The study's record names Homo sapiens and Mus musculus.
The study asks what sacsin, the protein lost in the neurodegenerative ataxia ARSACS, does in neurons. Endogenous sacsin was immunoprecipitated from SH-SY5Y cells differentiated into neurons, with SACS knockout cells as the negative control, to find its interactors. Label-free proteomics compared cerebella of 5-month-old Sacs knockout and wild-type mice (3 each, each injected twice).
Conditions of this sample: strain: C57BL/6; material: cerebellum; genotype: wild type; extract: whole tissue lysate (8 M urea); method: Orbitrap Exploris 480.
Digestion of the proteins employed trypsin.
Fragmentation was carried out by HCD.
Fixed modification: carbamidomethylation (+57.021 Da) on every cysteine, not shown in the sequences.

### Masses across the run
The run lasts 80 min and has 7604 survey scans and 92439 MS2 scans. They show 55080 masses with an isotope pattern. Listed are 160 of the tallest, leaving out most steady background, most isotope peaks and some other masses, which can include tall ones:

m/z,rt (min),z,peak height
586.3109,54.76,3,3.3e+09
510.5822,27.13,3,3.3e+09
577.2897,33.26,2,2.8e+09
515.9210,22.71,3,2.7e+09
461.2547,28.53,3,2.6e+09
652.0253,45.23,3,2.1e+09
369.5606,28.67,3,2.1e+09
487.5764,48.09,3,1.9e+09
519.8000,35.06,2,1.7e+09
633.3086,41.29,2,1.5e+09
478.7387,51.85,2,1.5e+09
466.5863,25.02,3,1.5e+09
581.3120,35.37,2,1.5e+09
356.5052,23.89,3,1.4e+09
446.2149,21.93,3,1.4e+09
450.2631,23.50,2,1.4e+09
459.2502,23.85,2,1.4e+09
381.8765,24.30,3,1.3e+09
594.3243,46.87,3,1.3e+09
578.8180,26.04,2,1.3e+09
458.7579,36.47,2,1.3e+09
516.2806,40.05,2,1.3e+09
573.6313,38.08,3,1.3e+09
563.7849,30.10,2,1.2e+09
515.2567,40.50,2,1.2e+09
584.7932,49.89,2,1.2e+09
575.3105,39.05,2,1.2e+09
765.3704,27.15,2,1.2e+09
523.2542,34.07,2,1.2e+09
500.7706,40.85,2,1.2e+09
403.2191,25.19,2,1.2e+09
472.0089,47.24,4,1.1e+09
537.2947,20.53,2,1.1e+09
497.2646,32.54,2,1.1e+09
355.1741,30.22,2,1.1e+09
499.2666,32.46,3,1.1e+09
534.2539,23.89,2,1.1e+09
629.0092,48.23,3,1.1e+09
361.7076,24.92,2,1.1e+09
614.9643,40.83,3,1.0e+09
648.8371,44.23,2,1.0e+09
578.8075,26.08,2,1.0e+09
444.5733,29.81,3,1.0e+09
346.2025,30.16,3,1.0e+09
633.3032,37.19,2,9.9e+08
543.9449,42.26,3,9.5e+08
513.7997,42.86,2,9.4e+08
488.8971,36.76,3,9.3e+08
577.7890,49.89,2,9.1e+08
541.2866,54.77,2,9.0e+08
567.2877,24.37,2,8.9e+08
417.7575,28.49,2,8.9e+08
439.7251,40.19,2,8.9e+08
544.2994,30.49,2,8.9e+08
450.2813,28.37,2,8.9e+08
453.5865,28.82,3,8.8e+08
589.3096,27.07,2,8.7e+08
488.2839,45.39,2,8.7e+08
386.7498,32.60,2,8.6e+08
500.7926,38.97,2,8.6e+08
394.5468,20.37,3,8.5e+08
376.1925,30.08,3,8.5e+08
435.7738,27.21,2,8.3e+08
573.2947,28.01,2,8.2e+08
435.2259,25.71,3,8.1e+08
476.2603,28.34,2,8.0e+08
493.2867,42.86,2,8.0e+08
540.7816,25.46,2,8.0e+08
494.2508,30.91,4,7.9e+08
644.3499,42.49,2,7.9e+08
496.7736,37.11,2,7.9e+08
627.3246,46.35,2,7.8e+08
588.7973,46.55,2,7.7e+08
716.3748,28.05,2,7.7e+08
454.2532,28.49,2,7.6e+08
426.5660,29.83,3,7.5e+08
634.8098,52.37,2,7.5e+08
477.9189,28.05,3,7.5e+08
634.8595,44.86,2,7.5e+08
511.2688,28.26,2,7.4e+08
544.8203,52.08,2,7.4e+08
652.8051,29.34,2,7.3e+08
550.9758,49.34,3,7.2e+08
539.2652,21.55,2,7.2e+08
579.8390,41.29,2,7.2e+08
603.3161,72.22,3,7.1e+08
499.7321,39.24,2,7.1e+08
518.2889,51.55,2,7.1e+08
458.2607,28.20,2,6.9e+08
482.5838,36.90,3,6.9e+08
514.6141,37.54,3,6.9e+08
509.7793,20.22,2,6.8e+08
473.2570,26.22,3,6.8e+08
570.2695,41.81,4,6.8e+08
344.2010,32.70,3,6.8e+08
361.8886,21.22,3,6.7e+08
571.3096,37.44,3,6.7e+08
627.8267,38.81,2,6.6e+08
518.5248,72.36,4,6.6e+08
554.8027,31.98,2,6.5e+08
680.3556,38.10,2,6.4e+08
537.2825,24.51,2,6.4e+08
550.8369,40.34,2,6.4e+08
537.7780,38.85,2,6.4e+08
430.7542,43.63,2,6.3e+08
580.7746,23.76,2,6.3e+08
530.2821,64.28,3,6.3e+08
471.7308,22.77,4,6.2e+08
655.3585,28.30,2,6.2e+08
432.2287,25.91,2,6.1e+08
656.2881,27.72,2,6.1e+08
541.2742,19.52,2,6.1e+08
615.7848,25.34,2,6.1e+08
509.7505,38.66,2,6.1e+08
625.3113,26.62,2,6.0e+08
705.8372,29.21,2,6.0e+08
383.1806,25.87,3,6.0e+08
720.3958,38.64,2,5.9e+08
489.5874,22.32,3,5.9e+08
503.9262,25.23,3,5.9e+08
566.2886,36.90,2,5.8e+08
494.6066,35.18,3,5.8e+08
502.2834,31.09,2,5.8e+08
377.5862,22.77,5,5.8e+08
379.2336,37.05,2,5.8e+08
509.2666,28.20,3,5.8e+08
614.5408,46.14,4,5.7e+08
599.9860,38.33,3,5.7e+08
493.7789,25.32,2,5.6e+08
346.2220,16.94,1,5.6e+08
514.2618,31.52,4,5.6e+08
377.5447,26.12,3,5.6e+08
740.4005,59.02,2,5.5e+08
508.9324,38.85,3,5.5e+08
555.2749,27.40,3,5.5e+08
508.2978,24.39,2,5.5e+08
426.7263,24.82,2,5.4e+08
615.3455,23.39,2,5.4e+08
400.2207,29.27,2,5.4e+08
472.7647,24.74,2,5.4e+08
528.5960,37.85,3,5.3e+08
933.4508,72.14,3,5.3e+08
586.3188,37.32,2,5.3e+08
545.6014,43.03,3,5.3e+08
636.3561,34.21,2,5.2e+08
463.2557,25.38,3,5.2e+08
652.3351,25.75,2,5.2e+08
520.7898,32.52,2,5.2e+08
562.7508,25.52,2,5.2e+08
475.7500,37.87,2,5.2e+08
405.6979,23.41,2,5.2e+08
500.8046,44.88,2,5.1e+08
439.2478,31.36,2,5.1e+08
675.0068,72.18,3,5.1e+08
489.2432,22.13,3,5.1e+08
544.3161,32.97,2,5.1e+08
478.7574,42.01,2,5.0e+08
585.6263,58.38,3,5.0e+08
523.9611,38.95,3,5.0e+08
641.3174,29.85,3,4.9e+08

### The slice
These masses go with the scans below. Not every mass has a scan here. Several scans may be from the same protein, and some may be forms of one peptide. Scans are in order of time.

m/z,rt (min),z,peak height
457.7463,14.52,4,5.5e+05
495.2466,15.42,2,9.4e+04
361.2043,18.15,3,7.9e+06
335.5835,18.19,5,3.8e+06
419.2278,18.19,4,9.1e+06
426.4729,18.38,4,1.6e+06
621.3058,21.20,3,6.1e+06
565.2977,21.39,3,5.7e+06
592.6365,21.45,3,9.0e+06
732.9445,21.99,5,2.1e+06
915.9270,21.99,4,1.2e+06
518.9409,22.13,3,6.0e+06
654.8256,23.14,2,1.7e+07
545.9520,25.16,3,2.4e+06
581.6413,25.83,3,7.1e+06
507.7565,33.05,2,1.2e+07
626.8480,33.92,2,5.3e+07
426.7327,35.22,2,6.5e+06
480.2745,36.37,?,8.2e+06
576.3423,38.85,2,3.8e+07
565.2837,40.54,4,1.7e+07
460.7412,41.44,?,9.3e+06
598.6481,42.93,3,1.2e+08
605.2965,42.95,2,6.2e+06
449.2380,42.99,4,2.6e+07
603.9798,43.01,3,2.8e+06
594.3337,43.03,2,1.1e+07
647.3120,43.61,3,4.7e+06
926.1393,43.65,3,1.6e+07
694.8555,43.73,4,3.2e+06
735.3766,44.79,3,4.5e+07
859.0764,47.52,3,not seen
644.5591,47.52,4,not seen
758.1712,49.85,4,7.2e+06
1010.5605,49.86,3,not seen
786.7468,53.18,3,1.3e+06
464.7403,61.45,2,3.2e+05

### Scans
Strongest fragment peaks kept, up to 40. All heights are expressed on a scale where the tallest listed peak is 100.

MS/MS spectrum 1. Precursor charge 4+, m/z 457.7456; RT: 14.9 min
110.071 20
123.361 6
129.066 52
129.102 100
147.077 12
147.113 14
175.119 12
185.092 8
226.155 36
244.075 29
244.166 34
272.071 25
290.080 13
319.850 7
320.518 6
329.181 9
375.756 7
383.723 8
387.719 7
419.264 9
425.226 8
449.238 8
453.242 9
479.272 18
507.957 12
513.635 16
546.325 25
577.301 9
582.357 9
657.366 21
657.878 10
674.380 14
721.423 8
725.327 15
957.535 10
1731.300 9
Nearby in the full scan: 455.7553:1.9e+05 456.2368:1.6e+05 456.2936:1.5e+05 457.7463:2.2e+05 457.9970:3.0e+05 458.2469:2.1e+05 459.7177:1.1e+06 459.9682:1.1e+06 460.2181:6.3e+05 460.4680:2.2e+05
Peptide candidates:
1) ECPKVEKPSVQSSKPK, near certain
From: Microtubule-associated protein 6 (Map6, Q7TSJ2)
Fragment matches:
| m/z | ion |
|---|---|
| 129.10 | y1-H2O |
| 226.16 | y2-H2O |
| 244.17 | y2 |
| 546.33 | y5 |
| 272.07 | b2-H2O |
| 479.27 | y9++ |
| 513.64 | y14+++ |
| 725.33 | b6-H2O |
| 674.38 | y6 |
| 147.11 | y1 |
| 290.08 | b2 |
| 957.54 | y9 |
| 582.36 | internal-PKVEK |
| 453.24 | precursor-H2O++++ |
| 329.18 | y6-NH3++ |
| 721.42 | y13++ |
| 319.85 | y9+++ |

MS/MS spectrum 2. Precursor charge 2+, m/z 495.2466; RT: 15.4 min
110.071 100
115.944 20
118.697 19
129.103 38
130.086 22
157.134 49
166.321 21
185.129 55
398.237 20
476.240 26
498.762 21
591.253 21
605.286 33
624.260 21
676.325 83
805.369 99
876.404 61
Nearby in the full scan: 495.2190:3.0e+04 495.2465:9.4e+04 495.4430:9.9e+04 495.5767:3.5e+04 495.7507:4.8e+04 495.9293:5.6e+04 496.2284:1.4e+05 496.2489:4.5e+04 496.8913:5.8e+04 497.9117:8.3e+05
Peptide candidates:
1) LAEAEETAR, near certain
From: Cell cycle and apoptosis regulator protein 2 (Ccar2, Q8VDP4)
Fragment matches:
| m/z | ion |
|---|---|
| 805.37 | y7 |
| 676.33 | y6 |
| 876.40 | y8 |
| 185.13 | b2 |
| 157.13 | a2 |
| 605.29 | y5 |
| 476.24 | y4 |

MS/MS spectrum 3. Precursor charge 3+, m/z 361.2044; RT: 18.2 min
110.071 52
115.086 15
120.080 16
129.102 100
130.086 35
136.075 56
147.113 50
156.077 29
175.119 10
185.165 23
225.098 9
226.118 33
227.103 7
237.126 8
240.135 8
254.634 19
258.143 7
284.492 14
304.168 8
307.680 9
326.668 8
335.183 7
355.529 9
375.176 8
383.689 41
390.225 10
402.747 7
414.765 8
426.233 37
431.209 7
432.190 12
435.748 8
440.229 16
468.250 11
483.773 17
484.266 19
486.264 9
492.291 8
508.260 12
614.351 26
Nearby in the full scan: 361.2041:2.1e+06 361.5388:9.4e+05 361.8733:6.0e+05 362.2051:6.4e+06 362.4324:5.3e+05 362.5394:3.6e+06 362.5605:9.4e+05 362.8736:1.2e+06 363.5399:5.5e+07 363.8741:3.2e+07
Peptide candidates:
1) PQNKPELQK, toss-up
From: Protein FAM107B (Fam107b, Q3TGF2), if the peptide is right
Fragment matches:
| m/z | ion |
|---|---|
| 129.10 | y1-H2O |
| 147.11 | y1 |
| 130.09 | y1-NH3 |
| 226.12 | b2 |
| 614.35 | y5 |
| 484.27 | y8-NH3++ |
| 483.77 | y8-H2O++ |
| 468.25 | b4 |
| 307.68 | y5++ |
| 355.53 | precursor-NH3+++ |
| 258.14 | y2-NH3 |

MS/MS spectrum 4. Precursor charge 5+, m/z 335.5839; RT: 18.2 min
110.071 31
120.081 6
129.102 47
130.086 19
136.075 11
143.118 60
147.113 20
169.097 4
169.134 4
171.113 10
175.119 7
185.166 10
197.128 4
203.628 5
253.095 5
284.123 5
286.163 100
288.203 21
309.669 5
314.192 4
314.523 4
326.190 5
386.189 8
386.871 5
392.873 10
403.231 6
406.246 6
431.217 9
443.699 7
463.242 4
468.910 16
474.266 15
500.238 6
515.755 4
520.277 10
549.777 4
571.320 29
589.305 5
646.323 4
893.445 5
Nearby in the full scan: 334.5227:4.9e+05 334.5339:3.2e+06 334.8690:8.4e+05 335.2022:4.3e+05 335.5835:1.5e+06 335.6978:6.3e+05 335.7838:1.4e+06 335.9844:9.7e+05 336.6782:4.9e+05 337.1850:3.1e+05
Peptide candidates:
1) GLVLDHGARHPDMKK, near certain
From: T-complex protein 1 subunit zeta (Cct6a, P80317) (or a close relative)
Fragment matches:
| m/z | ion |
|---|---|
| 143.12 | a2 |
| 129.10 | y1-H2O |
| 110.07 | imm(H) |
| 147.11 | y1 |
| 130.09 | y1-NH3 |
| 468.91 | y12+++ |
| 520.28 | y9++ |
| 392.87 | y10+++ |
| 171.11 | b2 |
| 431.22 | y11+++ |
| 406.25 | y3 |
| 309.67 | y5++ |
| 203.63 | y3++ |
| 646.32 | y11++ |

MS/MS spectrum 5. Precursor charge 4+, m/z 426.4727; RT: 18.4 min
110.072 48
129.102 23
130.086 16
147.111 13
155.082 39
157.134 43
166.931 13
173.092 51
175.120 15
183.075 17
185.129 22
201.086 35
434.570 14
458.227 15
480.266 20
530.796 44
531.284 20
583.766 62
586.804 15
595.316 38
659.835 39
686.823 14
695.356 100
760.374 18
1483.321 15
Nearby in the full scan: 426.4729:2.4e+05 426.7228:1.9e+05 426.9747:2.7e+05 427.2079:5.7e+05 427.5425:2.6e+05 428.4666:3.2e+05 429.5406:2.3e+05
Peptide candidates:
1) LAEAEETARTAERQK, near certain
From: Cell cycle and apoptosis regulator protein 2 (Ccar2, Q8VDP4)
Fragment matches:
| m/z | ion |
|---|---|
| 695.36 | y12++ |
| 173.09 | internal-TA |
| 530.80 | y9++ |
| 157.13 | a2 |
| 659.84 | y11++ |
| 155.08 | internal-TA-H2O |
| 595.32 | y10++ |
| 201.09 | internal-AE |
| 129.10 | y1-H2O |
| 185.13 | b2 |
| 480.27 | y8++ |
| 183.08 | internal-AE-H2O |
| 130.09 | y1-NH3 |
| 586.80 | y10-NH3++ |
| 147.11 | y1 |

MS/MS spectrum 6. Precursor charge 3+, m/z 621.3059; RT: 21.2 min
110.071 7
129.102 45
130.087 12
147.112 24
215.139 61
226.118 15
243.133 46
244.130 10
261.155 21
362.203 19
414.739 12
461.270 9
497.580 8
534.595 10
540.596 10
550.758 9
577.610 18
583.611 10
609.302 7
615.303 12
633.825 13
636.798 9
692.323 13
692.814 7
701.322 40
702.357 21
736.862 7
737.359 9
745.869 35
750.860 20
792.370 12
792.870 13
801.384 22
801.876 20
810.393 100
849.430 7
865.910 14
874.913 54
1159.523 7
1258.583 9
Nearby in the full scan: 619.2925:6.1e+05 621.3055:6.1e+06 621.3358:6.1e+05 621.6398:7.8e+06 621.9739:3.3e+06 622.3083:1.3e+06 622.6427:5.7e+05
Peptide candidates:
1) LEESHNRFSATEVTNK, near certain
From: Cell cycle and apoptosis regulator protein 2 (Ccar2, Q8VDP4)
Fragment matches:
| m/z | ion |
|---|---|
| 810.39 | y14++ |
| 215.14 | a2 |
| 874.91 | y15++ |
| 243.13 | b2 |
| 129.10 | y1-H2O |
| 701.32 | b12++ |
| 745.87 | y13++ |
| 147.11 | y1 |
| 801.38 | b14++ |
| 702.36 | y12++ |
| 261.16 | y2 |
| 750.86 | b13++ |
| 801.88 | y14-NH3++ |
| 362.20 | y3 |
| 865.91 | y15-H2O++ |
| 692.32 | b12-H2O++ |
| 792.87 | b14-NH3++ |
| 633.83 | y11++ |
| 615.30 | precursor-H2O+++ |
| 792.37 | b14-H2O++ |
| 130.09 | y1-NH3 |
| 583.61 | y15+++ |
| 540.60 | y14+++ |
| 244.13 | y2-NH3 |
| 550.76 | b9++ |
| 636.80 | b11++ |
| 461.27 | y4 |
| 737.36 | y13-NH3++ |
| 497.58 | y13+++ |
| 849.43 | y8 |
| 736.86 | y13-H2O++ |
| 692.81 | b12-NH3++ |
| 110.07 | imm(H) |

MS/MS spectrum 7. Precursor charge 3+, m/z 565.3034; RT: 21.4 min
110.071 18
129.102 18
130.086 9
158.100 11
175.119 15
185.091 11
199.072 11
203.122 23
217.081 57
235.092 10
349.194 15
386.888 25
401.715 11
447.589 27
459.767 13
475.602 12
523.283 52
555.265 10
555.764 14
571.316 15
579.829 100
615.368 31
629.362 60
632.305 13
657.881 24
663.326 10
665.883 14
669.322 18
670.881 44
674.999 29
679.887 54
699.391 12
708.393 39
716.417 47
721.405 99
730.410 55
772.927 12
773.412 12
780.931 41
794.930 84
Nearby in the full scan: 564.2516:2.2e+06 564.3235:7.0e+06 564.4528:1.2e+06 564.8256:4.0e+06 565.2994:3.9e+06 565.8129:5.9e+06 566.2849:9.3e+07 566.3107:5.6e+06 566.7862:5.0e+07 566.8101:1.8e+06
Peptide candidates:
1) RQQLRHPELVTTES, very likely
From: SEC14 domain and spectrin repeat-containing protein 1 (Sestd1, Q80UK0)
Fragment matches:
| m/z | ion |
|---|---|
| 579.83 | b9++ |
| 721.41 | b12-H2O++ |
| 794.93 | b13++ |
| 629.36 | b10++ |
| 217.08 | y2-H2O |
| 730.41 | b12++ |
| 679.89 | b11++ |
| 523.28 | b8++ |
| 670.88 | b11-H2O++ |
| 110.07 | imm(H) |
| 571.32 | b9-NH3++ |
| 235.09 | y2 |

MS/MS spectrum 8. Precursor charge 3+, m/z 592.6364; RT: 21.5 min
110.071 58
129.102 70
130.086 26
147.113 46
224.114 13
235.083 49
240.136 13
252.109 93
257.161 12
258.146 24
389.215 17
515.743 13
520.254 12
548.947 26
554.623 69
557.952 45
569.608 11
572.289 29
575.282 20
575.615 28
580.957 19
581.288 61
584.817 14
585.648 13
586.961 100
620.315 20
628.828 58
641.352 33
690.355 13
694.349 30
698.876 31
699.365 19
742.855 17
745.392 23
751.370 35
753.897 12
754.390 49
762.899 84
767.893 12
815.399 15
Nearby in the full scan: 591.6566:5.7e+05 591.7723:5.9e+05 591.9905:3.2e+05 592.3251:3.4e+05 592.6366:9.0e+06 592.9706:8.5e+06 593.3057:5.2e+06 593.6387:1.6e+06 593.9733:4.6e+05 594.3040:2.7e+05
Peptide candidates:
1) NHQDLHRELLMNQK, near certain
From: Protein FAM107B (Fam107b, Q3TGF2)
Fragment matches:
| m/z | ion |
|---|---|
| 586.96 | precursor-NH3+++ |
| 252.11 | b2 |
| 762.90 | y12++ |
| 129.10 | y1-H2O |
| 554.62 | y13+++ |
| 628.83 | b10++ |
| 110.07 | imm(H) |
| 235.08 | b2-NH3 |
| 754.39 | y12-NH3++ |
| 147.11 | y1 |
| 751.37 | b12++ |
| 641.35 | y10++ |
| 698.88 | y11++ |
| 694.35 | b11++ |
| 572.29 | b9++ |
| 130.09 | y1-NH3 |
| 258.15 | y2-NH3 |
| 620.32 | b10-NH3++ |
| 742.86 | b12-NH3++ |
| 389.22 | y3 |
| 815.40 | b13++ |
| 584.82 | y9++ |
| 515.74 | b8++ |
| 224.11 | a2 |
| 690.36 | y11-NH3++ |
| 257.16 | y2-H2O |
| 520.25 | y4 |
| 753.90 | y12-H2O++ |

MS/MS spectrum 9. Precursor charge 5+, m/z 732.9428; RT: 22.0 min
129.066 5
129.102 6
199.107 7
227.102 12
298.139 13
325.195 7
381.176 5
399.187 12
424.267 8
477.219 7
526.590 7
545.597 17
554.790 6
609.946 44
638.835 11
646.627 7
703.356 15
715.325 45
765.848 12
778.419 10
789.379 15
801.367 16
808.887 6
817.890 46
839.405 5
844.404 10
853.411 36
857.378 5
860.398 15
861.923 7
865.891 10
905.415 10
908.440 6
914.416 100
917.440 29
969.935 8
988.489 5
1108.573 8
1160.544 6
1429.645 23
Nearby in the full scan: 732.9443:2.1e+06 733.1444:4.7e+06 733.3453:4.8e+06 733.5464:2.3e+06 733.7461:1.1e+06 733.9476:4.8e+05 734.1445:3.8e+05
Peptide candidates:
1) APRVPQESKDPAEGN[Deamidated]GAQPEATPGDGDKPEETQEK, very likely
From: Neutral alpha-glucosidase AB (Ganab, Q8BHN3)
Fragment matches:
| m/z | ion |
|---|---|
| 914.42 | y17++ |
| 817.89 | b16++ |
| 715.33 | y13++ |
| 609.95 | y17+++ |
| 853.41 | b17++ |
| 917.44 | b18++ |
| 1429.65 | y13 |
| 545.60 | b16+++ |
| 801.37 | y15++ |
| 703.36 | b13++ |
| 789.38 | b15++ |
| 860.40 | y7 |
| 298.14 | internal-PAE |
| 765.85 | y14++ |
| 399.19 | internal-PEAT |
| 227.10 | internal-PE |
| 638.84 | b12++ |
| 905.42 | y17-H2O++ |
| 865.89 | y16++ |
| 778.42 | b7 |
| 844.40 | b17-H2O++ |
| 424.27 | b4 |
| 1108.57 | b10 |
| 969.94 | y18-NH3++ |
| 199.11 | internal-TP |
| 325.20 | b3 |
| 526.59 | b15+++ |
| 477.22 | y13+++ |
| 1160.54 | y10 |
| 129.10 | y1-H2O |
| 554.79 | b10++ |
| 908.44 | b18-H2O++ |
| 808.89 | b16-H2O++ |
| 129.07 | internal-GA |
| 988.49 | y8 |
| 857.38 | y16-NH3++ |

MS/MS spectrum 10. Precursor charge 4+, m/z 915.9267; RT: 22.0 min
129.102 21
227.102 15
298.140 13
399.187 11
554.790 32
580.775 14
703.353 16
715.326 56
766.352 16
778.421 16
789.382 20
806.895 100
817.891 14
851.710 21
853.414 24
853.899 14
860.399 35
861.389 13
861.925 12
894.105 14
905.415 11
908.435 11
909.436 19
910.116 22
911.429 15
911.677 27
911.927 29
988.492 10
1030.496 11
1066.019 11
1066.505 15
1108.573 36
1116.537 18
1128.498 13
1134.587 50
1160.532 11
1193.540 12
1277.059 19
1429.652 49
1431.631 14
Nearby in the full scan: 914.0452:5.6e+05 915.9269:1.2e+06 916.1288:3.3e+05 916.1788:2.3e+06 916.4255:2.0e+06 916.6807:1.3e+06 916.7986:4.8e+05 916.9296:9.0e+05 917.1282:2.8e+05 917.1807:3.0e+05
Same neutral mass as scan 9, in a different charge state and at about the same time. Shared peaks include that scan's b15++, b16++, b17++, y7, y8, y10, y13 and y13++.
Peptide candidates:
1) APRVPQESKDPAEGN[Deamidated]GAQPEATPGDGDKPEETQEK, very likely
From: Neutral alpha-glucosidase AB (Ganab, Q8BHN3)
Fragment matches:
| m/z | ion |
|---|---|
| 715.33 | y13++ |
| 1429.65 | y13 |
| 1108.57 | b10 |
| 860.40 | y7 |
| 554.79 | b10++ |
| 911.93 | precursor-NH3++++ M+1 |
| 911.68 | precursor-NH3++++ |
| 853.41 | b17++ |
| 129.10 | y1-H2O |
| 851.71 | y25+++ |
| 789.38 | b15++ |
| 1277.06 | y25++ |
| 1116.54 | b22++ |
| 778.42 | b7 |
| 703.35 | b13++ |
| 227.10 | internal-PE |
| 911.43 | precursor-H2O++++ |
| 817.89 | b16++ |
| 580.78 | y10++ |
| 1128.50 | y22++ |
| 298.14 | internal-PAE |
| 908.44 | b18-H2O++ |
| 1030.50 | b20++ |
| 905.42 | y17-H2O++ |
| 399.19 | internal-PEAT |
| 1160.53 | y10 |
| 1066.02 | b21++ |
| 988.49 | y8 |

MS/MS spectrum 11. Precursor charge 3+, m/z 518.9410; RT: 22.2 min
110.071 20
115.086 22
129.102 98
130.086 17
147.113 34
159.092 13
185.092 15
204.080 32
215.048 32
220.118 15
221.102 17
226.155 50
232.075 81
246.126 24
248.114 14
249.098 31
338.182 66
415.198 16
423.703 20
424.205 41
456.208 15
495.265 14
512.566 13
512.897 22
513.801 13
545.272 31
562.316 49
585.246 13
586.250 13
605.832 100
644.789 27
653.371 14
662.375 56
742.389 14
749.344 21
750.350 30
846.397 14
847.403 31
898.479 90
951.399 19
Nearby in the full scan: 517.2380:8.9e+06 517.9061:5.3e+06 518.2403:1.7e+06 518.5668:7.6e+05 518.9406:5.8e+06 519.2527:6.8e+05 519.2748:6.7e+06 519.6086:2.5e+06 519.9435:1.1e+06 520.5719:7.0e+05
Peptide candidates:
1) ACISPKPQKPWDK, near certain
From: Tyrosine-protein kinase Lyn (Lyn, P25911)
Fragment matches:
| m/z | ion |
|---|---|
| 605.83 | y10++ |
| 129.10 | y1-H2O |
| 898.48 | y7 |
| 232.08 | b2 |
| 662.38 | y11++ |
| 226.16 | internal-PK |
| 562.32 | y9++ |
| 147.11 | y1 |
| 204.08 | a2 |
| 545.27 | y4 |
| 130.09 | y1-NH3 |
| 185.09 | internal-SP |
| 653.37 | y11-H2O++ |
| 742.39 | y12++ |
| 495.27 | y12+++ |
| 159.09 | imm(W) |

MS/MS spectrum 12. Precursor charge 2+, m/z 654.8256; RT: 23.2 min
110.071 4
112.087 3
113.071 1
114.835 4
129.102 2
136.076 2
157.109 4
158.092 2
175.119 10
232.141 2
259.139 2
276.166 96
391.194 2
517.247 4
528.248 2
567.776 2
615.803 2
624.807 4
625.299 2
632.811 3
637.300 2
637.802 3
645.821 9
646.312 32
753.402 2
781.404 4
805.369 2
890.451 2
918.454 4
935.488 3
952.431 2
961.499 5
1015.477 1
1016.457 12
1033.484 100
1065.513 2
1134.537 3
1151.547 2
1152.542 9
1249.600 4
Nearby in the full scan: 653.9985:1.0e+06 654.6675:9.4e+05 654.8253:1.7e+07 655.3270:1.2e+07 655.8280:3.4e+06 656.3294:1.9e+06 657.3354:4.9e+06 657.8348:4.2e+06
Peptide candidates:
1) RSLFNYHDTR, near certain
From: Septin-11 (Septin11, Q8C1B7)
Fragment matches:
| m/z | ion |
|---|---|
| 1033.48 | b8 |
| 276.17 | y2 |
| 646.31 | precursor-NH3++ |
| 1016.46 | b8-NH3 |
| 175.12 | y1 |
| 1152.54 | y9 |
| 645.82 | precursor-H2O++ |
| 110.07 | imm(H) |
| 517.25 | b8++ |
| 781.40 | b6 |
| 918.45 | b7 |
| 157.11 | y1-H2O |
| 1134.54 | b9 |
| 112.09 | imm(R-NH3) |
| 952.43 | y7 |
| 259.14 | y2-NH3 |
| 1065.51 | y8 |
| 567.78 | b9++ |
| 753.40 | a6 |
| 805.37 | y6 |
| 136.08 | imm(Y) |
| 391.19 | y3 |
| 158.09 | y1-NH3 |
| 528.25 | y4 |
| 1015.48 | b8-H2O |

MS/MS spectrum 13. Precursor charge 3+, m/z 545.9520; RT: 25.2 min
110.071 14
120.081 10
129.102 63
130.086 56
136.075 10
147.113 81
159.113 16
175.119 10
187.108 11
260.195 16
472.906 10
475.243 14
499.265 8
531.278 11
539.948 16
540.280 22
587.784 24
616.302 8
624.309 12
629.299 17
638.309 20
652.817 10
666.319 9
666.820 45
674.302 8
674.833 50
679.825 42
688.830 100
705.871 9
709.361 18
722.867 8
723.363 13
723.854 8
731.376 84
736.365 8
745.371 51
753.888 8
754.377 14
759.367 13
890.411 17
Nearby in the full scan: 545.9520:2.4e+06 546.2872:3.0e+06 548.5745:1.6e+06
Peptide candidates:
1) RDLNFERGGETTLK, very likely
From: Protein NDRG2 (Ndrg2, Q9QYG0)
Fragment matches:
| m/z | ion |
|---|---|
| 688.83 | b12++ |
| 731.38 | y13-H2O++ |
| 147.11 | y1 |
| 129.10 | y1-H2O |
| 130.09 | y1-NH3 |
| 745.37 | b13++ |
| 679.83 | b12-H2O++ |
| 587.78 | b10++ |
| 540.28 | precursor-NH3+++ |
| 638.31 | b11++ |
| 629.30 | b5-NH3 |
| 539.95 | precursor-H2O+++ |
| 260.20 | y2 |
| 120.08 | imm(F) |
| 499.27 | b4 |
| 736.37 | b13-H2O++ |

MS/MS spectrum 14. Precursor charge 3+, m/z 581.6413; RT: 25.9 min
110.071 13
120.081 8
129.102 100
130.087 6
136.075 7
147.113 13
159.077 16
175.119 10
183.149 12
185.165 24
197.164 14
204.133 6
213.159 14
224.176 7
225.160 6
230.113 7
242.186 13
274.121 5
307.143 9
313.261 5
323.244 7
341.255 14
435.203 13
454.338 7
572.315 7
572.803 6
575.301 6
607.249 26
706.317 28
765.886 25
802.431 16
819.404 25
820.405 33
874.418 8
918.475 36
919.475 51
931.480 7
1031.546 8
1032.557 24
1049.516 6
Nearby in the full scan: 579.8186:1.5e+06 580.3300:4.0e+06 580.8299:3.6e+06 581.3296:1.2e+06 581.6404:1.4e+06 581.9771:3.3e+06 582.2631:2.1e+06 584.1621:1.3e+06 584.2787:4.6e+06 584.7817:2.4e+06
Peptide candidates:
1) LVSAVSHMHDVGVVHR, very likely
From: Ribosomal protein S6 kinase alpha-5 (Rps6ka5, Q8C050)
Fragment matches:
| m/z | ion |
|---|---|
| 918.48 | y8 |
| 765.89 | y14++ |
| 185.17 | a2 |
| 213.16 | b2 |
| 110.07 | imm(H) |
| 175.12 | y1 |
| 1049.52 | y9 |

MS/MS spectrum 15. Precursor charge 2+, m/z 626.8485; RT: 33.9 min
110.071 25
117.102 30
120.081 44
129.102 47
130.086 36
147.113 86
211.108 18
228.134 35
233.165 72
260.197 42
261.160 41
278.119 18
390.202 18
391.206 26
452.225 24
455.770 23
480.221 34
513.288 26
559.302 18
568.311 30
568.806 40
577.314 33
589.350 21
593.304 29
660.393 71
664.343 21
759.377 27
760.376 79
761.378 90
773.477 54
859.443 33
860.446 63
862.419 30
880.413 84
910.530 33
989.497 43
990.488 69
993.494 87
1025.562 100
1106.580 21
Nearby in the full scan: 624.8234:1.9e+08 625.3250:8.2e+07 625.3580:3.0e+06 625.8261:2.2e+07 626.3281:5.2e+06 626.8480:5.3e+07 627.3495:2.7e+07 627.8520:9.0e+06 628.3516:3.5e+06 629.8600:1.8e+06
Peptide candidates:
1) VQDHIASELLK, near certain
From: Microtubule-associated protein 6 (Map6, Q7TSJ2)
Fragment matches:
| m/z | ion |
|---|---|
| 1025.56 | y9 |
| 993.49 | b9 |
| 147.11 | y1 |
| 880.41 | b8 |
| 660.39 | y6 |
| 773.48 | y7 |
| 129.10 | y1-H2O |
| 260.20 | y2 |
| 568.81 | y10-NH3++ |
| 130.09 | y1-NH3 |
| 228.13 | b2 |
| 480.22 | b4 |
| 910.53 | y8 |
| 577.31 | y10++ |
| 568.31 | y10-H2O++ |
| 593.30 | b5 |
| 513.29 | y9++ |
| 110.07 | imm(H) |
| 452.23 | a4 |
| 455.77 | y8++ |
| 664.34 | b6 |
| 589.35 | y5 |
| 1106.58 | b10 |
| 211.11 | b2-NH3 |

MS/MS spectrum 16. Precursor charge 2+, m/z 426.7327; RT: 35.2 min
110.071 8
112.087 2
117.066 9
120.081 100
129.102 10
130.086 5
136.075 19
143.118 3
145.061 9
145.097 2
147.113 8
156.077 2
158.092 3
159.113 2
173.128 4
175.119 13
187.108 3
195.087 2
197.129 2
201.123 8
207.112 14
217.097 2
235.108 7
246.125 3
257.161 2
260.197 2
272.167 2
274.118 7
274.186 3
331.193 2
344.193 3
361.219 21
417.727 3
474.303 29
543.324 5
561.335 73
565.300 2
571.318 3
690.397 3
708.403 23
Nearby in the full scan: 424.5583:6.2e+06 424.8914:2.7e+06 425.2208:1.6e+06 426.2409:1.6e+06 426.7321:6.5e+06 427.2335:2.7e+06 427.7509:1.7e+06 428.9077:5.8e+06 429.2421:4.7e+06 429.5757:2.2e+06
Peptide candidates:
1) GSFSLSVR, near certain
From: Tyrosine-protein kinase Lyn (Lyn, P25911) (or a close relative)
Fragment matches:
| m/z | ion |
|---|---|
| 120.08 | imm(F) |
| 561.34 | y5 |
| 474.30 | y4 |
| 708.40 | y6 |
| 361.22 | y3 |
| 207.11 | internal-SF-CO |
| 175.12 | y1 |
| 117.07 | a2 |
| 145.06 | b2 |
| 201.12 | internal-SL |
| 235.11 | internal-SF |
| 274.12 | b3-H2O |
| 543.32 | y5-H2O |
| 173.13 | internal-SL-CO |
| 417.73 | precursor-H2O++ |
| 274.19 | y2 |
| 690.40 | y6-H2O |
| 187.11 | internal-SV |
| 344.19 | y3-NH3 |
| 158.09 | y1-NH3 |
| 159.11 | internal-SV-CO |
| 257.16 | y2-NH3 |
| 272.17 | y5-H2O++ |
| 217.10 | internal-SF-H2O |
| 112.09 | imm(R-NH3) |

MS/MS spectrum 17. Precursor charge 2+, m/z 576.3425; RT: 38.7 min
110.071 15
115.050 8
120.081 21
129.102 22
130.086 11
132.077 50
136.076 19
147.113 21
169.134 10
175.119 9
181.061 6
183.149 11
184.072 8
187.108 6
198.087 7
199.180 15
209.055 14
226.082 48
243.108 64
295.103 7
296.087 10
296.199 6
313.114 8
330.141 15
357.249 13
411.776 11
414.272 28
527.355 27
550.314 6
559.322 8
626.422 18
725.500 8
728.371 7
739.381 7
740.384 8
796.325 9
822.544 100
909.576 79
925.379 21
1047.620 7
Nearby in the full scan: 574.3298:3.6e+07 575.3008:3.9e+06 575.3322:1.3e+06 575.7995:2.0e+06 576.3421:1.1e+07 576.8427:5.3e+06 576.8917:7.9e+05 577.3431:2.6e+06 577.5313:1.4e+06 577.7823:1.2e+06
Peptide candidates:
1) NQSPVVLGPIK, near certain
From: Microtubule-associated protein 6 (Map6, Q7TSJ2)
Fragment matches:
| m/z | ion |
|---|---|
| 822.54 | y8 |
| 909.58 | y9 |
| 243.11 | b2 |
| 226.08 | b2-NH3 |
| 414.27 | y4 |
| 527.36 | y5 |
| 129.10 | y1-H2O |
| 147.11 | y1 |
| 626.42 | y6 |
| 330.14 | b3 |
| 357.25 | y3 |
| 130.09 | y1-NH3 |
| 411.78 | y8++ |
| 313.11 | b3-NH3 |
| 296.20 | internal-PVV |

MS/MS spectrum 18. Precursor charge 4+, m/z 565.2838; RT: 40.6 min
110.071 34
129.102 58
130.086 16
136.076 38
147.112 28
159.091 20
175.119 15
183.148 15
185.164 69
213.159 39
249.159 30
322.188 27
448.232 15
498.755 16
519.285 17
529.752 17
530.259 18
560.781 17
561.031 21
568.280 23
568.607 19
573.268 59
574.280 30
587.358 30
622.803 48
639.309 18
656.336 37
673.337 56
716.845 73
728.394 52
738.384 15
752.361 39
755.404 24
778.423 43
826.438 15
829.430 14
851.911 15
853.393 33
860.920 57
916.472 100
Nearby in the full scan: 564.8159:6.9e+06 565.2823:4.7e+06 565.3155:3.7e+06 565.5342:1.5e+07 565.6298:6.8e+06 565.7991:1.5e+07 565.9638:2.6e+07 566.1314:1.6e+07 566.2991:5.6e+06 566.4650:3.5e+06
Peptide candidates:
1) QIREEVASTVSSSYRNEFR, near certain
From: Microtubule-associated protein 6 (Map6, Q7TSJ2)
Fragment matches:
| m/z | ion |
|---|---|
| 716.85 | y12++ |
| 573.27 | y9++ |
| 673.34 | y11++ |
| 622.80 | y10++ |
| 752.36 | y13++ |
| 136.08 | imm(Y) |
| 656.34 | b5 |
| 322.19 | y2 |
| 755.40 | b6 |
| 561.03 | precursor-NH3++++ |
| 639.31 | b5-NH3 |
| 560.78 | precursor-H2O++++ |
| 529.75 | y8++ |
| 498.76 | b9-H2O++ |
| 448.23 | b8-H2O++ |
| 826.44 | b7 |
| 175.12 | y1 |
| 738.38 | b6-NH3 |

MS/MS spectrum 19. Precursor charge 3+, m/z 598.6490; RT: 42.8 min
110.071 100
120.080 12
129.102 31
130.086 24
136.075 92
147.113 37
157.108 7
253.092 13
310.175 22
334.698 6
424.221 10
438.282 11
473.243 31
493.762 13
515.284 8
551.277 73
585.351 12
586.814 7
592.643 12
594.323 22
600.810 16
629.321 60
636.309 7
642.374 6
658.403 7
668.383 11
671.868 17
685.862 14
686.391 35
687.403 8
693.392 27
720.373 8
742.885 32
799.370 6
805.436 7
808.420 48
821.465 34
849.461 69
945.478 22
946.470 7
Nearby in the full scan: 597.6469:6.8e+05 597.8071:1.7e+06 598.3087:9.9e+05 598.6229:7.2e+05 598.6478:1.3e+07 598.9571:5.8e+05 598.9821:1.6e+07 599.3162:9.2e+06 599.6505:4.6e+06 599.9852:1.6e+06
Peptide candidates:
1) RPAIFTYHDVGLNYK, near certain
From: Protein NDRG2 (Ndrg2, Q9QYG0)
Fragment matches:
| m/z | ion |
|---|---|
| 110.07 | imm(H) |
| 136.08 | imm(Y) |
| 551.28 | b9++ |
| 849.46 | b7 |
| 629.32 | b11++ |
| 808.42 | y7 |
| 147.11 | y1 |
| 686.39 | b6 |
| 821.47 | a7 |
| 742.89 | b13++ |
| 129.10 | y1-H2O |
| 473.24 | y8++ |
| 693.39 | y6 |
| 130.09 | y1-NH3 |
| 310.18 | y2 |
| 945.48 | y8 |
| 594.32 | y5 |
| 600.81 | b10++ |
| 685.86 | b12++ |
| 253.09 | internal-HD |
| 493.76 | b8++ |
| 120.08 | imm(F) |
| 585.35 | b5 |
| 592.64 | precursor-H2O+++ |
| 438.28 | b4 |
| 668.38 | b6-H2O |
| 424.22 | y3 |
| 658.40 | a6 |
| 334.70 | b6-H2O++ |

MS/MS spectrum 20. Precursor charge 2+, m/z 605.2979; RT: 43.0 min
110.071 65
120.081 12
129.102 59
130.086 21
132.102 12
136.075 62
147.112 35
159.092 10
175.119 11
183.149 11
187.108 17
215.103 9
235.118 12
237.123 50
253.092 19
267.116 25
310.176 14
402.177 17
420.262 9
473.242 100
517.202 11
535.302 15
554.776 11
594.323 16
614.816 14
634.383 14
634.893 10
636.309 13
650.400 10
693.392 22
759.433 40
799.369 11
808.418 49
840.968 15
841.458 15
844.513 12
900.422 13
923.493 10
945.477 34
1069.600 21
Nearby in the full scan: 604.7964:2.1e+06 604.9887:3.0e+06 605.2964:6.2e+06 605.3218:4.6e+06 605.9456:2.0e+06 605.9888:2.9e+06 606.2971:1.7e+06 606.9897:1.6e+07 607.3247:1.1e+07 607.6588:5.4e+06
Compared with scan 19, the neutral mass is about 584.34 Da lighter. The two peak together, so the shorter may have broken off the longer in the ion source. Recurring here: scan 19's y1, y2, y5, y6, y7, y8 and y8++.
Peptide candidates:
1) TYHDVGLNYK, near certain
From: Protein NDRG2 (Ndrg2, Q9QYG0)
Fragment matches:
| m/z | ion |
|---|---|
| 473.24 | y8++ |
| 110.07 | imm(H) |
| 136.08 | imm(Y) |
| 129.10 | y1-H2O |
| 237.12 | a2 |
| 808.42 | y7 |
| 147.11 | y1 |
| 945.48 | y8 |
| 693.39 | y6 |
| 130.09 | y1-NH3 |
| 253.09 | internal-HD |
| 187.11 | internal-DV-CO |
| 402.18 | b3 |
| 594.32 | y5 |
| 310.18 | y2 |
| 900.42 | b8 |
| 517.20 | b4 |
| 554.78 | y9++ |
| 215.10 | internal-DV |

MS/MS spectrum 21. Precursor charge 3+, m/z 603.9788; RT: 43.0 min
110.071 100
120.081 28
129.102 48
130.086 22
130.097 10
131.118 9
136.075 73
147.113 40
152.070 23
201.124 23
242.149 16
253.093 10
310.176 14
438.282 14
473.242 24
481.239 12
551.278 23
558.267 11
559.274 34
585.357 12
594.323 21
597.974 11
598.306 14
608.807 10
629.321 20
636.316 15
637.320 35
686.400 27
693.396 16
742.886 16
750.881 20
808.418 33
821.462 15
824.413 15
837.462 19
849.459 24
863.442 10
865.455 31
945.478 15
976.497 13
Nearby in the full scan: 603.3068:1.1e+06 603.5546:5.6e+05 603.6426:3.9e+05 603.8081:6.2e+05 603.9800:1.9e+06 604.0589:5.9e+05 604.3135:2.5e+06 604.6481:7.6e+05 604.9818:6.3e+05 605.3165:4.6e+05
Peptide candidates:
1) RPAIFTYH[Oxidation]DVGLNYK, toss-up
From: Protein NDRG2 (Ndrg2, Q9QYG0), if the peptide is right
Fragment matches:
| m/z | ion |
|---|---|
| 110.07 | imm(H) |
| 136.08 | imm(Y) |
| 129.10 | y1-H2O |
| 147.11 | y1 |
| 637.32 | b11++ |
| 559.27 | b9++ |
| 808.42 | y7 |
| 120.08 | imm(F) |
| 686.40 | b6 |
| 849.46 | b7 |
| 130.09 | y1-NH3 |
| 594.32 | y5 |
| 750.88 | b13++ |
| 693.40 | y6 |
| 821.46 | a7 |
| 438.28 | b4 |
| 598.31 | precursor-NH3+++ |
| 310.18 | y2 |
| 481.24 | y8++ |
| 585.36 | b5 |
| 597.97 | precursor-H2O+++ |
| 608.81 | b10++ |

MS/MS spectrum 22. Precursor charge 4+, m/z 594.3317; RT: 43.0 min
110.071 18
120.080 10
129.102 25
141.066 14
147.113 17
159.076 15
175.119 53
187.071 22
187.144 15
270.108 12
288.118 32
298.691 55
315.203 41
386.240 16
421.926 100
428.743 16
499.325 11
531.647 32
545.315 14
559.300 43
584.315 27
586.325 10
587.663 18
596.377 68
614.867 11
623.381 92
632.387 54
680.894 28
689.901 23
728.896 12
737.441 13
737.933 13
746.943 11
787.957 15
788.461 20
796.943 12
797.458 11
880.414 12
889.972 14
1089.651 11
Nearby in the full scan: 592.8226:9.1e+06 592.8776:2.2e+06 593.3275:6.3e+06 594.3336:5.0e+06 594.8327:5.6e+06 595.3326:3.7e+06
Peptide candidates:
1) VQDHIASELLKN[Deamidated]KDSVPLAPAK, toss-up
2) VQDHIASELLKNKDSVPLAPAK at M+1, toss-up
The 1 Da shift has two readings: isotope or deamidation.
From: Microtubule-associated protein 6 (Map6, Q7TSJ2)
Fragment matches (best match):
| m/z | ion |
|---|---|
| 596.38 | y6 |
| 298.69 | y6++ |
| 315.20 | y3 |
| 288.12 | internal-ASE |
| 129.10 | y1-H2O |
| 110.07 | imm(H) |
| 147.11 | y1 |
| 386.24 | y4 |
| 889.97 | b16++ |
| 270.11 | internal-ASE-H2O |
| 880.41 | b8 |
| 499.33 | y5 |

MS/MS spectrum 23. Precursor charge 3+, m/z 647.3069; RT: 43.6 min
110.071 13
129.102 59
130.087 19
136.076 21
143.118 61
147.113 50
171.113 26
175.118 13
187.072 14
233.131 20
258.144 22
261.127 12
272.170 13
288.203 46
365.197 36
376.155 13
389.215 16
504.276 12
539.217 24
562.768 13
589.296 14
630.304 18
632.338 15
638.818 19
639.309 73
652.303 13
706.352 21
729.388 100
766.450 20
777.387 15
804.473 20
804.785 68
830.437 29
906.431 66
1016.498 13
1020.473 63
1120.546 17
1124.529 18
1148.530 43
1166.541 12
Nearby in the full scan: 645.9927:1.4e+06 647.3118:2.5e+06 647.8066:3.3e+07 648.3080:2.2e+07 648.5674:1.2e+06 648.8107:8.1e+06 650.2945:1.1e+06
Peptide candidates:
1) M[Oxidation]LDYLQGSGETPQTDIR, near certain
From: Neutral alpha-glucosidase AB (Ganab, Q8BHN3)
Fragment matches:
| m/z | ion |
|---|---|
| 729.39 | y6 |
| 288.20 | y2 |
| 365.20 | y6++ |
| 830.44 | y7 |
| 539.22 | b4 |
| 136.08 | imm(Y) |
| 233.13 | a2 |
| 632.34 | y5 |
| 1016.50 | y9 |
| 175.12 | y1 |
| 652.30 | b5 |
| 376.16 | b3 |
| 261.13 | b2 |
| 504.28 | y4 |

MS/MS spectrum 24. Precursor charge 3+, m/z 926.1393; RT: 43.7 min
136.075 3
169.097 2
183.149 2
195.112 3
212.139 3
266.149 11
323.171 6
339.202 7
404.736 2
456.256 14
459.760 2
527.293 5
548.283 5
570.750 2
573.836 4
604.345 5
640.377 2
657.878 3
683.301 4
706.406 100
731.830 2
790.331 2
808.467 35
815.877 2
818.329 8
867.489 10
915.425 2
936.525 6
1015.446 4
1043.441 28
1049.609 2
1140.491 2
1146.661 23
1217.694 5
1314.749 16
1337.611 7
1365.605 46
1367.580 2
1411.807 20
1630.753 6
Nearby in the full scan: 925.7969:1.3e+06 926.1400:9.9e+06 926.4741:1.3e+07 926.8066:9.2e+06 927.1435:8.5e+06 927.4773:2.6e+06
Peptide candidates:
1) YSEATEHPGAPPQPPAPLQPALAPPSR, near certain
From: Microtubule-associated protein 6 (Map6, Q7TSJ2)
Fragment matches:
| m/z | ion |
|---|---|
| 706.41 | y14++ |
| 1365.61 | b13 |
| 808.47 | y8 |
| 1043.44 | b10 |
| 1146.66 | y11 |
| 1411.81 | y14 |
| 1314.75 | y13 |
| 456.26 | y4 |
| 266.15 | internal-APP |
| 867.49 | y17++ |
| 818.33 | b7 |
| 1337.61 | a13 |
| 339.20 | internal-PLQ |
| 1630.75 | b16 |
| 936.53 | y9 |
| 323.17 | internal-PPQ |
| 604.35 | internal-PPAPLQ |
| 527.29 | y5 |
| 1217.69 | y12 |
| 548.28 | internal-PGAPPQ |
| 573.84 | y11++ |
| 683.30 | b13++ |
| 1015.45 | a10 |
| 136.08 | imm(Y) |
| 195.11 | internal-PP |
| 657.88 | y13++ |
| 570.75 | b11++ |
| 169.10 | internal-AP |
| 459.76 | y9-H2O++ |
| 1140.49 | b11 |
| 1049.61 | y10 |
| 404.74 | y8++ |
| 790.33 | a7 |
| 815.88 | b16++ |
| 640.38 | y6 |
| 731.83 | b14++ |

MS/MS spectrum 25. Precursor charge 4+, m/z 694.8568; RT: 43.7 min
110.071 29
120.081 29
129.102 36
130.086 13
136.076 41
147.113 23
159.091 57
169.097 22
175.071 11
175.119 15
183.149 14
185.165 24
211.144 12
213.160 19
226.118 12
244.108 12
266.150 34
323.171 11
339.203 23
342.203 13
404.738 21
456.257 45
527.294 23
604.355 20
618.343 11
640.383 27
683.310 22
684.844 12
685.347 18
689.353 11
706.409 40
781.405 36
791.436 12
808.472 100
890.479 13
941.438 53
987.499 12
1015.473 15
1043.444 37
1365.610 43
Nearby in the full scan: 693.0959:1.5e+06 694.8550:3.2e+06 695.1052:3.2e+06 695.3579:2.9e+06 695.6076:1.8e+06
Same neutral mass as scan 24, in a different charge state and at about the same time. The peaks in common include scan 24's b13, b13++, y4, y5, y6, y8, y8++ and y14++.
Peptide candidates:
1) YSEATEHPGAPPQPPAPLQPALAPPSR, very likely
From: Microtubule-associated protein 6 (Map6, Q7TSJ2)
Fragment matches:
| m/z | ion |
|---|---|
| 808.47 | y8 |
| 456.26 | y4 |
| 1365.61 | b13 |
| 136.08 | imm(Y) |
| 706.41 | y14++ |
| 1043.44 | b10 |
| 266.15 | internal-APP |
| 110.07 | imm(H) |
| 640.38 | y6 |
| 527.29 | y5 |
| 339.20 | internal-PLQ |
| 683.31 | b13++ |
| 169.10 | internal-AP |
| 404.74 | y8++ |
| 175.12 | y1 |
| 183.15 | internal-PL-CO |
| 791.44 | y8-NH3 |
| 211.14 | internal-PL |
| 226.12 | internal-PQ |
| 323.17 | internal-PPQ |

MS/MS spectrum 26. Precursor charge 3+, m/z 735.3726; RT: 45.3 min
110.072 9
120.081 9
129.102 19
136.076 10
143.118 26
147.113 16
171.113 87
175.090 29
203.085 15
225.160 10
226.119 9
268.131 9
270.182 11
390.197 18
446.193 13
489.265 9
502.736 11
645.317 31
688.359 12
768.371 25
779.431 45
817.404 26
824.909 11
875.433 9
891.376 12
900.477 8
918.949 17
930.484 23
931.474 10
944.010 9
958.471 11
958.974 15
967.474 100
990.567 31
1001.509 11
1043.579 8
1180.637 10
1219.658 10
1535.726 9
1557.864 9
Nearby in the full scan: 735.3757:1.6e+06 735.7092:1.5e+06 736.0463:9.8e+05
Peptide candidates:
1) MADSGGQPQLTQPGKLTEAFK, very likely
From: Protein NDRG2 (Ndrg2, Q9QYG0)
Fragment matches:
| m/z | ion |
|---|---|
| 779.43 | y14++ |
| 990.57 | y9 |
| 175.09 | a2 |
| 129.10 | y1-H2O |
| 147.11 | y1 |
| 203.09 | b2 |
| 1001.51 | y19++ |
| 1219.66 | y11 |
| 120.08 | imm(F) |
| 1557.86 | y14 |
| 944.01 | y18++ |
| 900.48 | y17++ |

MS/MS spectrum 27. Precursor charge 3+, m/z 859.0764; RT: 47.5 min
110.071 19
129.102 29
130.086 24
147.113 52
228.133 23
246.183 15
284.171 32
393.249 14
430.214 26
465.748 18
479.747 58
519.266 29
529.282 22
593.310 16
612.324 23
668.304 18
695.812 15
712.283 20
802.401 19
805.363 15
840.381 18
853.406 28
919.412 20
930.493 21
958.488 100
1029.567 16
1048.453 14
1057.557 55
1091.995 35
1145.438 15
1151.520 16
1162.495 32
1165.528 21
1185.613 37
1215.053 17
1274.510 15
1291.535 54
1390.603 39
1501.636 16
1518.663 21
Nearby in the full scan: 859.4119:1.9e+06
Peptide candidates:
1) ARQYPWGVVQVENENHCDFVK, near certain
From: Septin-11 (Septin11, Q8C1B7) (or a close relative)
Fragment matches:
| m/z | ion |
|---|---|
| 958.49 | b8 |
| 479.75 | b8++ |
| 1057.56 | b9 |
| 1291.54 | y10 |
| 147.11 | y1 |
| 1390.60 | y11 |
| 1185.61 | b10 |
| 1092.00 | b18++ |
| 1162.50 | y9 |
| 129.10 | y1-H2O |
| 519.27 | b4 |
| 853.41 | precursor-NH3+++ |
| 430.21 | b7++ |
| 130.09 | y1-NH3 |
| 228.13 | internal-VQ |
| 529.28 | b9++ |
| 1165.53 | b19++ |
| 930.49 | a8 |
| 1518.66 | y12 |
| 919.41 | y7 |
| 802.40 | b6 |
| 110.07 | imm(H) |
| 668.30 | y5 |
| 1215.05 | b20++ |
| 593.31 | b10++ |
| 1029.57 | a9 |
| 1501.64 | y12-NH3 |
| 246.18 | y2 |
| 805.36 | y6 |
| 695.81 | y11++ |
| 1274.51 | y10-NH3 |
| 393.25 | y3 |
| 1048.45 | y8 |

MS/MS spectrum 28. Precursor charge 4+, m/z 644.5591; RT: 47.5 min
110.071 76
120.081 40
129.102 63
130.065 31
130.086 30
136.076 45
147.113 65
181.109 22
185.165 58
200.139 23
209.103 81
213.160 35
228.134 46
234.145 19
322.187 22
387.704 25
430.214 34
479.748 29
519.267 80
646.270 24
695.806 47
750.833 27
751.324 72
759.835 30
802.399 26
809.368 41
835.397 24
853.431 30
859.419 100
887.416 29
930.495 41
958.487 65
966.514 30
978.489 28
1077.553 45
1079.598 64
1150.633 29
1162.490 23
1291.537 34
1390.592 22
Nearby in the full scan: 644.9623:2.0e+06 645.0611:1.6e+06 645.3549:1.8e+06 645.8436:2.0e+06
The same neutral mass as scan 27, in a different charge state and at about the same time. The peaks in common include scan 27's b7++, b8, b8++, y1, y9, y10, y11 and y11++.
Peptide candidates:
1) ARQYPWGVVQVENENHCDFVK, near certain
From: Septin-11 (Septin11, Q8C1B7) (or a close relative)
Fragment matches:
| m/z | ion |
|---|---|
| 859.42 | b7 |
| 519.27 | b4 |
| 110.07 | imm(H) |
| 751.32 | y12-NH3++ |
| 958.49 | b8 |
| 147.11 | y1 |
| 129.10 | y1-H2O |
| 695.81 | y11++ |
| 228.13 | internal-VQ |
| 136.08 | imm(Y) |
| 809.37 | y13++ |
| 930.50 | a8 |
| 120.08 | imm(F) |
| 430.21 | b7++ |
| 1291.54 | y10 |
| 759.84 | y12++ |
| 130.09 | y1-NH3 |
| 887.42 | y15++ |
| 479.75 | b8++ |
| 750.83 | y12-H2O++ |
| 802.40 | b6 |
| 646.27 | y10++ |
| 835.40 | y20+++ |
| 1162.49 | y9 |
| 200.14 | internal-VQ-CO |
| 1390.59 | y11 |

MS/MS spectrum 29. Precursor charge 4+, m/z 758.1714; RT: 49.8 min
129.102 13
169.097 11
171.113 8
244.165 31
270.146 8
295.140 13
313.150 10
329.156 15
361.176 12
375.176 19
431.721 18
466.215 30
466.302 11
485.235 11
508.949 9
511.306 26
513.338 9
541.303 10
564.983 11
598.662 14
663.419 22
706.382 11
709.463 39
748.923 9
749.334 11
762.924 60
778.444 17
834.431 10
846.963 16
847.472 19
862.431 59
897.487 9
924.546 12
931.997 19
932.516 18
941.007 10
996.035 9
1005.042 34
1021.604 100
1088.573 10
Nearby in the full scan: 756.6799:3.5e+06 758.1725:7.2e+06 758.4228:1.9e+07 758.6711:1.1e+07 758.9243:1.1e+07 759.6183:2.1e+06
Peptide candidates:
1) RGDHPWIPKPVQIPATSQPSQPVLGVPK, near certain
From: Microtubule-associated protein 6 (Map6, Q7TSJ2)
Fragment matches:
| m/z | ion |
|---|---|
| 1021.60 | y10 |
| 762.92 | b13++ |
| 862.43 | b7 |
| 709.46 | y7 |
| 1005.04 | b18++ |
| 244.17 | y2 |
| 466.22 | b4 |
| 511.31 | y10++ |
| 663.42 | internal-PKPVQI |
| 375.18 | b6++ |
| 932.00 | b17-H2O++ |
| 847.47 | b15++ M+1 |
| 431.72 | b7++ |
| 846.96 | b15++ |
| 329.16 | b3 |
| 598.66 | b16+++ |
| 295.14 | internal-SQP-H2O |
| 129.10 | y1-H2O |
| 924.55 | y9 |
| 169.10 | internal-PA |
| 706.38 | b12++ |
| 466.30 | internal-PVLGV |
| 485.24 | internal-PATSQ |
| 564.98 | b15+++ |
| 1088.57 | b20-NH3++ |
| 834.43 | a7 |
| 941.01 | b17++ |
| 313.15 | internal-SQP |
| 541.30 | b14+++ |
| 513.34 | y5 |
| 897.49 | b16++ |
| 996.04 | b18-H2O++ |
| 508.95 | b13+++ |
| 171.11 | internal-LG |
| 270.15 | internal-PAT |

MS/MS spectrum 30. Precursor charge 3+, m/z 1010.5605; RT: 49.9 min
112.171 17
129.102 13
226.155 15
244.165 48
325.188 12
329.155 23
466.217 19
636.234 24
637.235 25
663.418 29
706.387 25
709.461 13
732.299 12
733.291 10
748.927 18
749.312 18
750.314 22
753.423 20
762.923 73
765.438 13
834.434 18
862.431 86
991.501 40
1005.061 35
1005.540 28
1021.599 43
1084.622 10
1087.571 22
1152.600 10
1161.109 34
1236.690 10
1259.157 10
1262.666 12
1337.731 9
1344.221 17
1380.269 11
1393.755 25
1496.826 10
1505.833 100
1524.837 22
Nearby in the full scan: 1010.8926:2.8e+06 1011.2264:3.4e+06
Same neutral mass as scan 29, at another charge and at about the same time. Recurring here: that scan's b3, b4, b7, b12++, b13++, y2, y7 and y10.
Peptide candidates:
1) RGDHPWIPKPVQIPATSQPSQPVLGVPK, very likely
From: Microtubule-associated protein 6 (Map6, Q7TSJ2)
Fragment matches:
| m/z | ion |
|---|---|
| 1505.83 | y15 |
| 862.43 | b7 |
| 762.92 | b13++ |
| 244.17 | y2 |
| 1021.60 | y10 |
| 1161.11 | b21++ |
| 663.42 | internal-PKPVQI |
| 706.39 | b12++ |
| 1393.76 | b26++ |
| 329.16 | b3 |
| 1087.57 | b9 |
| 1524.84 | b13 |
| 753.42 | y15++ |
| 466.22 | b4 |
| 834.43 | a7 |
| 1344.22 | b25++ |
| 226.16 | y2-H2O |
| 129.10 | y1-H2O |
| 709.46 | y7 |
| 325.19 | internal-PVQ |
| 1084.62 | y21++ |
| 1152.60 | b21-NH3++ |
| 1236.69 | y12 |
| 1259.16 | b23++ |
| 1337.73 | y13 |

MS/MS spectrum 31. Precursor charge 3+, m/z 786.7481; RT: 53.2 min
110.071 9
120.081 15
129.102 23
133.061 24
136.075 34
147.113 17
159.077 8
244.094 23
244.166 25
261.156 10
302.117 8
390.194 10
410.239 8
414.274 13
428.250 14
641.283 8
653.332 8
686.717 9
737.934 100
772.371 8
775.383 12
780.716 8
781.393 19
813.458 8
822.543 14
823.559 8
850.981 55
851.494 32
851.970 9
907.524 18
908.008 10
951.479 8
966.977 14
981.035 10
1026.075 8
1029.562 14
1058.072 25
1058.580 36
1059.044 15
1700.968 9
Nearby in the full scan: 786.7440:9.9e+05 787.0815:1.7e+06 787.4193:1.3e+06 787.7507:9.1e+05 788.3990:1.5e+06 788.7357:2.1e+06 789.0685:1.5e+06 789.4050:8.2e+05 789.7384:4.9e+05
Relative to scan 17, this peptide measures about 1206.55 Da heavier. Shared peaks include scan 17's y1, y4 and y8.
Peptide candidates:
1) DQGPM[Oxidation]LPEPPKN[Deamidated]QSPVVLGPIK, likely
2) DQGPM[Oxidation]LPEPPKNQ[Deamidated]SPVVLGPIK, long shot
Too few site-determining ions to place the modification firmly.
From: Microtubule-associated protein 6 (Map6, Q7TSJ2)
Fragment matches (best match):
| m/z | ion |
|---|---|
| 737.93 | y14++ |
| 850.98 | y16++ |
| 1058.58 | y20++ M+1 |
| 1058.07 | y20++ |
| 129.10 | y1-H2O |
| 244.09 | b2 |
| 907.52 | y17++ |
| 147.11 | y1 |
| 822.54 | y8 |
| 1029.56 | y19++ |
| 414.27 | y4 |
| 981.04 | y18++ |
| 1700.97 | y16 |
| 686.72 | y19+++ |
| 1026.08 | y20-CH4SO++ |
| 302.12 | internal-GPM[Oxidation] |

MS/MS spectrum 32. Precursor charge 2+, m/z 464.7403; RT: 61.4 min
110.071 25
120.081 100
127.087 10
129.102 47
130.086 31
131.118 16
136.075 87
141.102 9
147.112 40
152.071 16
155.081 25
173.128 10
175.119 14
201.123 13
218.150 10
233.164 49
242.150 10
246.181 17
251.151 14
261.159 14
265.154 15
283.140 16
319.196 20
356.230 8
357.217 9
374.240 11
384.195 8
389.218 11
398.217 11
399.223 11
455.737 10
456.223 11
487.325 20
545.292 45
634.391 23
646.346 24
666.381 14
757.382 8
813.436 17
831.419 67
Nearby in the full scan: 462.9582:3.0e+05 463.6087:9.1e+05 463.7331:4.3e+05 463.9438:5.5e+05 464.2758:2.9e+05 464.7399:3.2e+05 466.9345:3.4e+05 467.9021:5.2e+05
Peptide candidates:
1) PGQTPETAK, near certain
From: Protein NDRG2 (Ndrg2, Q9QYG0)
Fragment matches:
| m/z | ion |
|---|---|
| 831.42 | y8 |
| 129.10 | y1-H2O |
| 545.29 | y5 |
| 147.11 | y1 |
| 130.09 | y1-NH3 |
| 155.08 | b2 |
| 646.35 | y6 |
| 319.20 | y3 |
| 283.14 | b3 |
| 201.12 | y2-NH3 |
| 456.22 | precursor-NH3++ |
| 218.15 | y2 |
| 127.09 | a2 |
| 455.74 | precursor-H2O++ |

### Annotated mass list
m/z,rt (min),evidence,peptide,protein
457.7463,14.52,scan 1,ECPKVEKPSVQSSKPK,Map6
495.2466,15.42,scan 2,LAEAEETAR,Ccar2
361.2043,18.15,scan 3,PQNKPELQK (only a guess),"Fam107b, if the peptide is right"
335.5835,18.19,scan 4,GLVLDHGARHPDMKK,Cct6a (or a close relative)
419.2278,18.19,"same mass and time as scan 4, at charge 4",GLVLDHGARHPDMKK,Cct6a (or a close relative)
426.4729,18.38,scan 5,LAEAEETARTAERQK,Ccar2
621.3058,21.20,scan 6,LEESHNRFSATEVTNK,Ccar2
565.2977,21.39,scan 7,RQQLRHPELVTTES,Sestd1
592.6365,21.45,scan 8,NHQDLHRELLMNQK,Fam107b
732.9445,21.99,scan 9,APRVPQESKDPAEGN[Deamidated]GAQPEATPGDGDKPEETQEK,Ganab
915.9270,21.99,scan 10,APRVPQESKDPAEGN[Deamidated]GAQPEATPGDGDKPEETQEK,Ganab
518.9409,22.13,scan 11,ACISPKPQKPWDK,Lyn
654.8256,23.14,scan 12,RSLFNYHDTR,Septin11
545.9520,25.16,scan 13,RDLNFERGGETTLK,Ndrg2
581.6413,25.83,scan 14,LVSAVSHMHDVGVVHR,Rps6ka5
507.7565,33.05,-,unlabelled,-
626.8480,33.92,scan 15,VQDHIASELLK,Map6
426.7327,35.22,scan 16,GSFSLSVR,Lyn (or a close relative)
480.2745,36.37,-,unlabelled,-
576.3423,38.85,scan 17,NQSPVVLGPIK,Map6
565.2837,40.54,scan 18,QIREEVASTVSSSYRNEFR,Map6
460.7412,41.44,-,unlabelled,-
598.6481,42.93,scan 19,RPAIFTYHDVGLNYK,Ndrg2
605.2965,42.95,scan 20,TYHDVGLNYK,Ndrg2
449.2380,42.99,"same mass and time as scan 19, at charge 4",RPAIFTYHDVGLNYK,Ndrg2
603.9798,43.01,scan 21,RPAIFTYH[Oxidation]DVGLNYK (only a guess),"Ndrg2, if the peptide is right"
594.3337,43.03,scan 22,VQDHIASELLKN[Deamidated]KDSVPLAPAK (uncertain),Map6
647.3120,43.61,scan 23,M[Oxidation]LDYLQGSGETPQTDIR,Ganab
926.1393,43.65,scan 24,YSEATEHPGAPPQPPAPLQPALAPPSR,Map6
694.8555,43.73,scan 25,YSEATEHPGAPPQPPAPLQPALAPPSR,Map6
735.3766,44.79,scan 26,MADSGGQPQLTQPGKLTEAFK,Ndrg2
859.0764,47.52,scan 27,ARQYPWGVVQVENENHCDFVK,Septin11 (or a close relative)
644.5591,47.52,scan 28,ARQYPWGVVQVENENHCDFVK,Septin11 (or a close relative)
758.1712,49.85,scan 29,RGDHPWIPKPVQIPATSQPSQPVLGVPK,Map6
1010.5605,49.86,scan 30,RGDHPWIPKPVQIPATSQPSQPVLGVPK,Map6
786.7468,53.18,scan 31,DQGPM[Oxidation]LPEPPKN[Deamidated]QSPVVLGPIK (site uncertain),Map6
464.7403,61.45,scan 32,PGQTPETAK,Ndrg2

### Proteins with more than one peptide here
- Scans 1, 15, 17, 18, 22, 24, 25, 29, 30 and 31: 8 peptides of Microtubule-associated protein 6 (Map6, Q7TSJ2). These scans cover residues 33-59, 166-193, 417-435, 499-514, 663-684 and 819-840 of its 906 residues.
- Scans 2, 5 and 6: 3 peptides of Cell cycle and apoptosis regulator protein 2 (Ccar2, Q8VDP4). These scans cover residues 839-854 and 867-881 of its 922 residues.
- Scans 9, 10 and 23: 2 peptides of Neutral alpha-glucosidase AB (Ganab, Q8BHN3). These scans cover residues 183-217 and 338-354 of its 944 residues.
- Scans 11 and 16: 2 peptides of Tyrosine-protein kinase Lyn (Lyn, P25911). These scans cover residues 163-170 and 225-237 of its 512 residues. 1 of the peptides could also come from a close relative.
- Scans 12, 27 and 28: 2 peptides of Septin-11 (Septin11, Q8C1B7). These scans cover residues 137-146 and 252-272 of its 431 residues. 1 of the peptides could also come from a close relative.
- Scans 13, 19, 20, 26 and 32: 5 peptides of Protein NDRG2 (Ndrg2, Q9QYG0). These scans cover residues 17-25, 62-76, 241-254 and 288-308 of its 371 residues. Scan 21 may belong here too.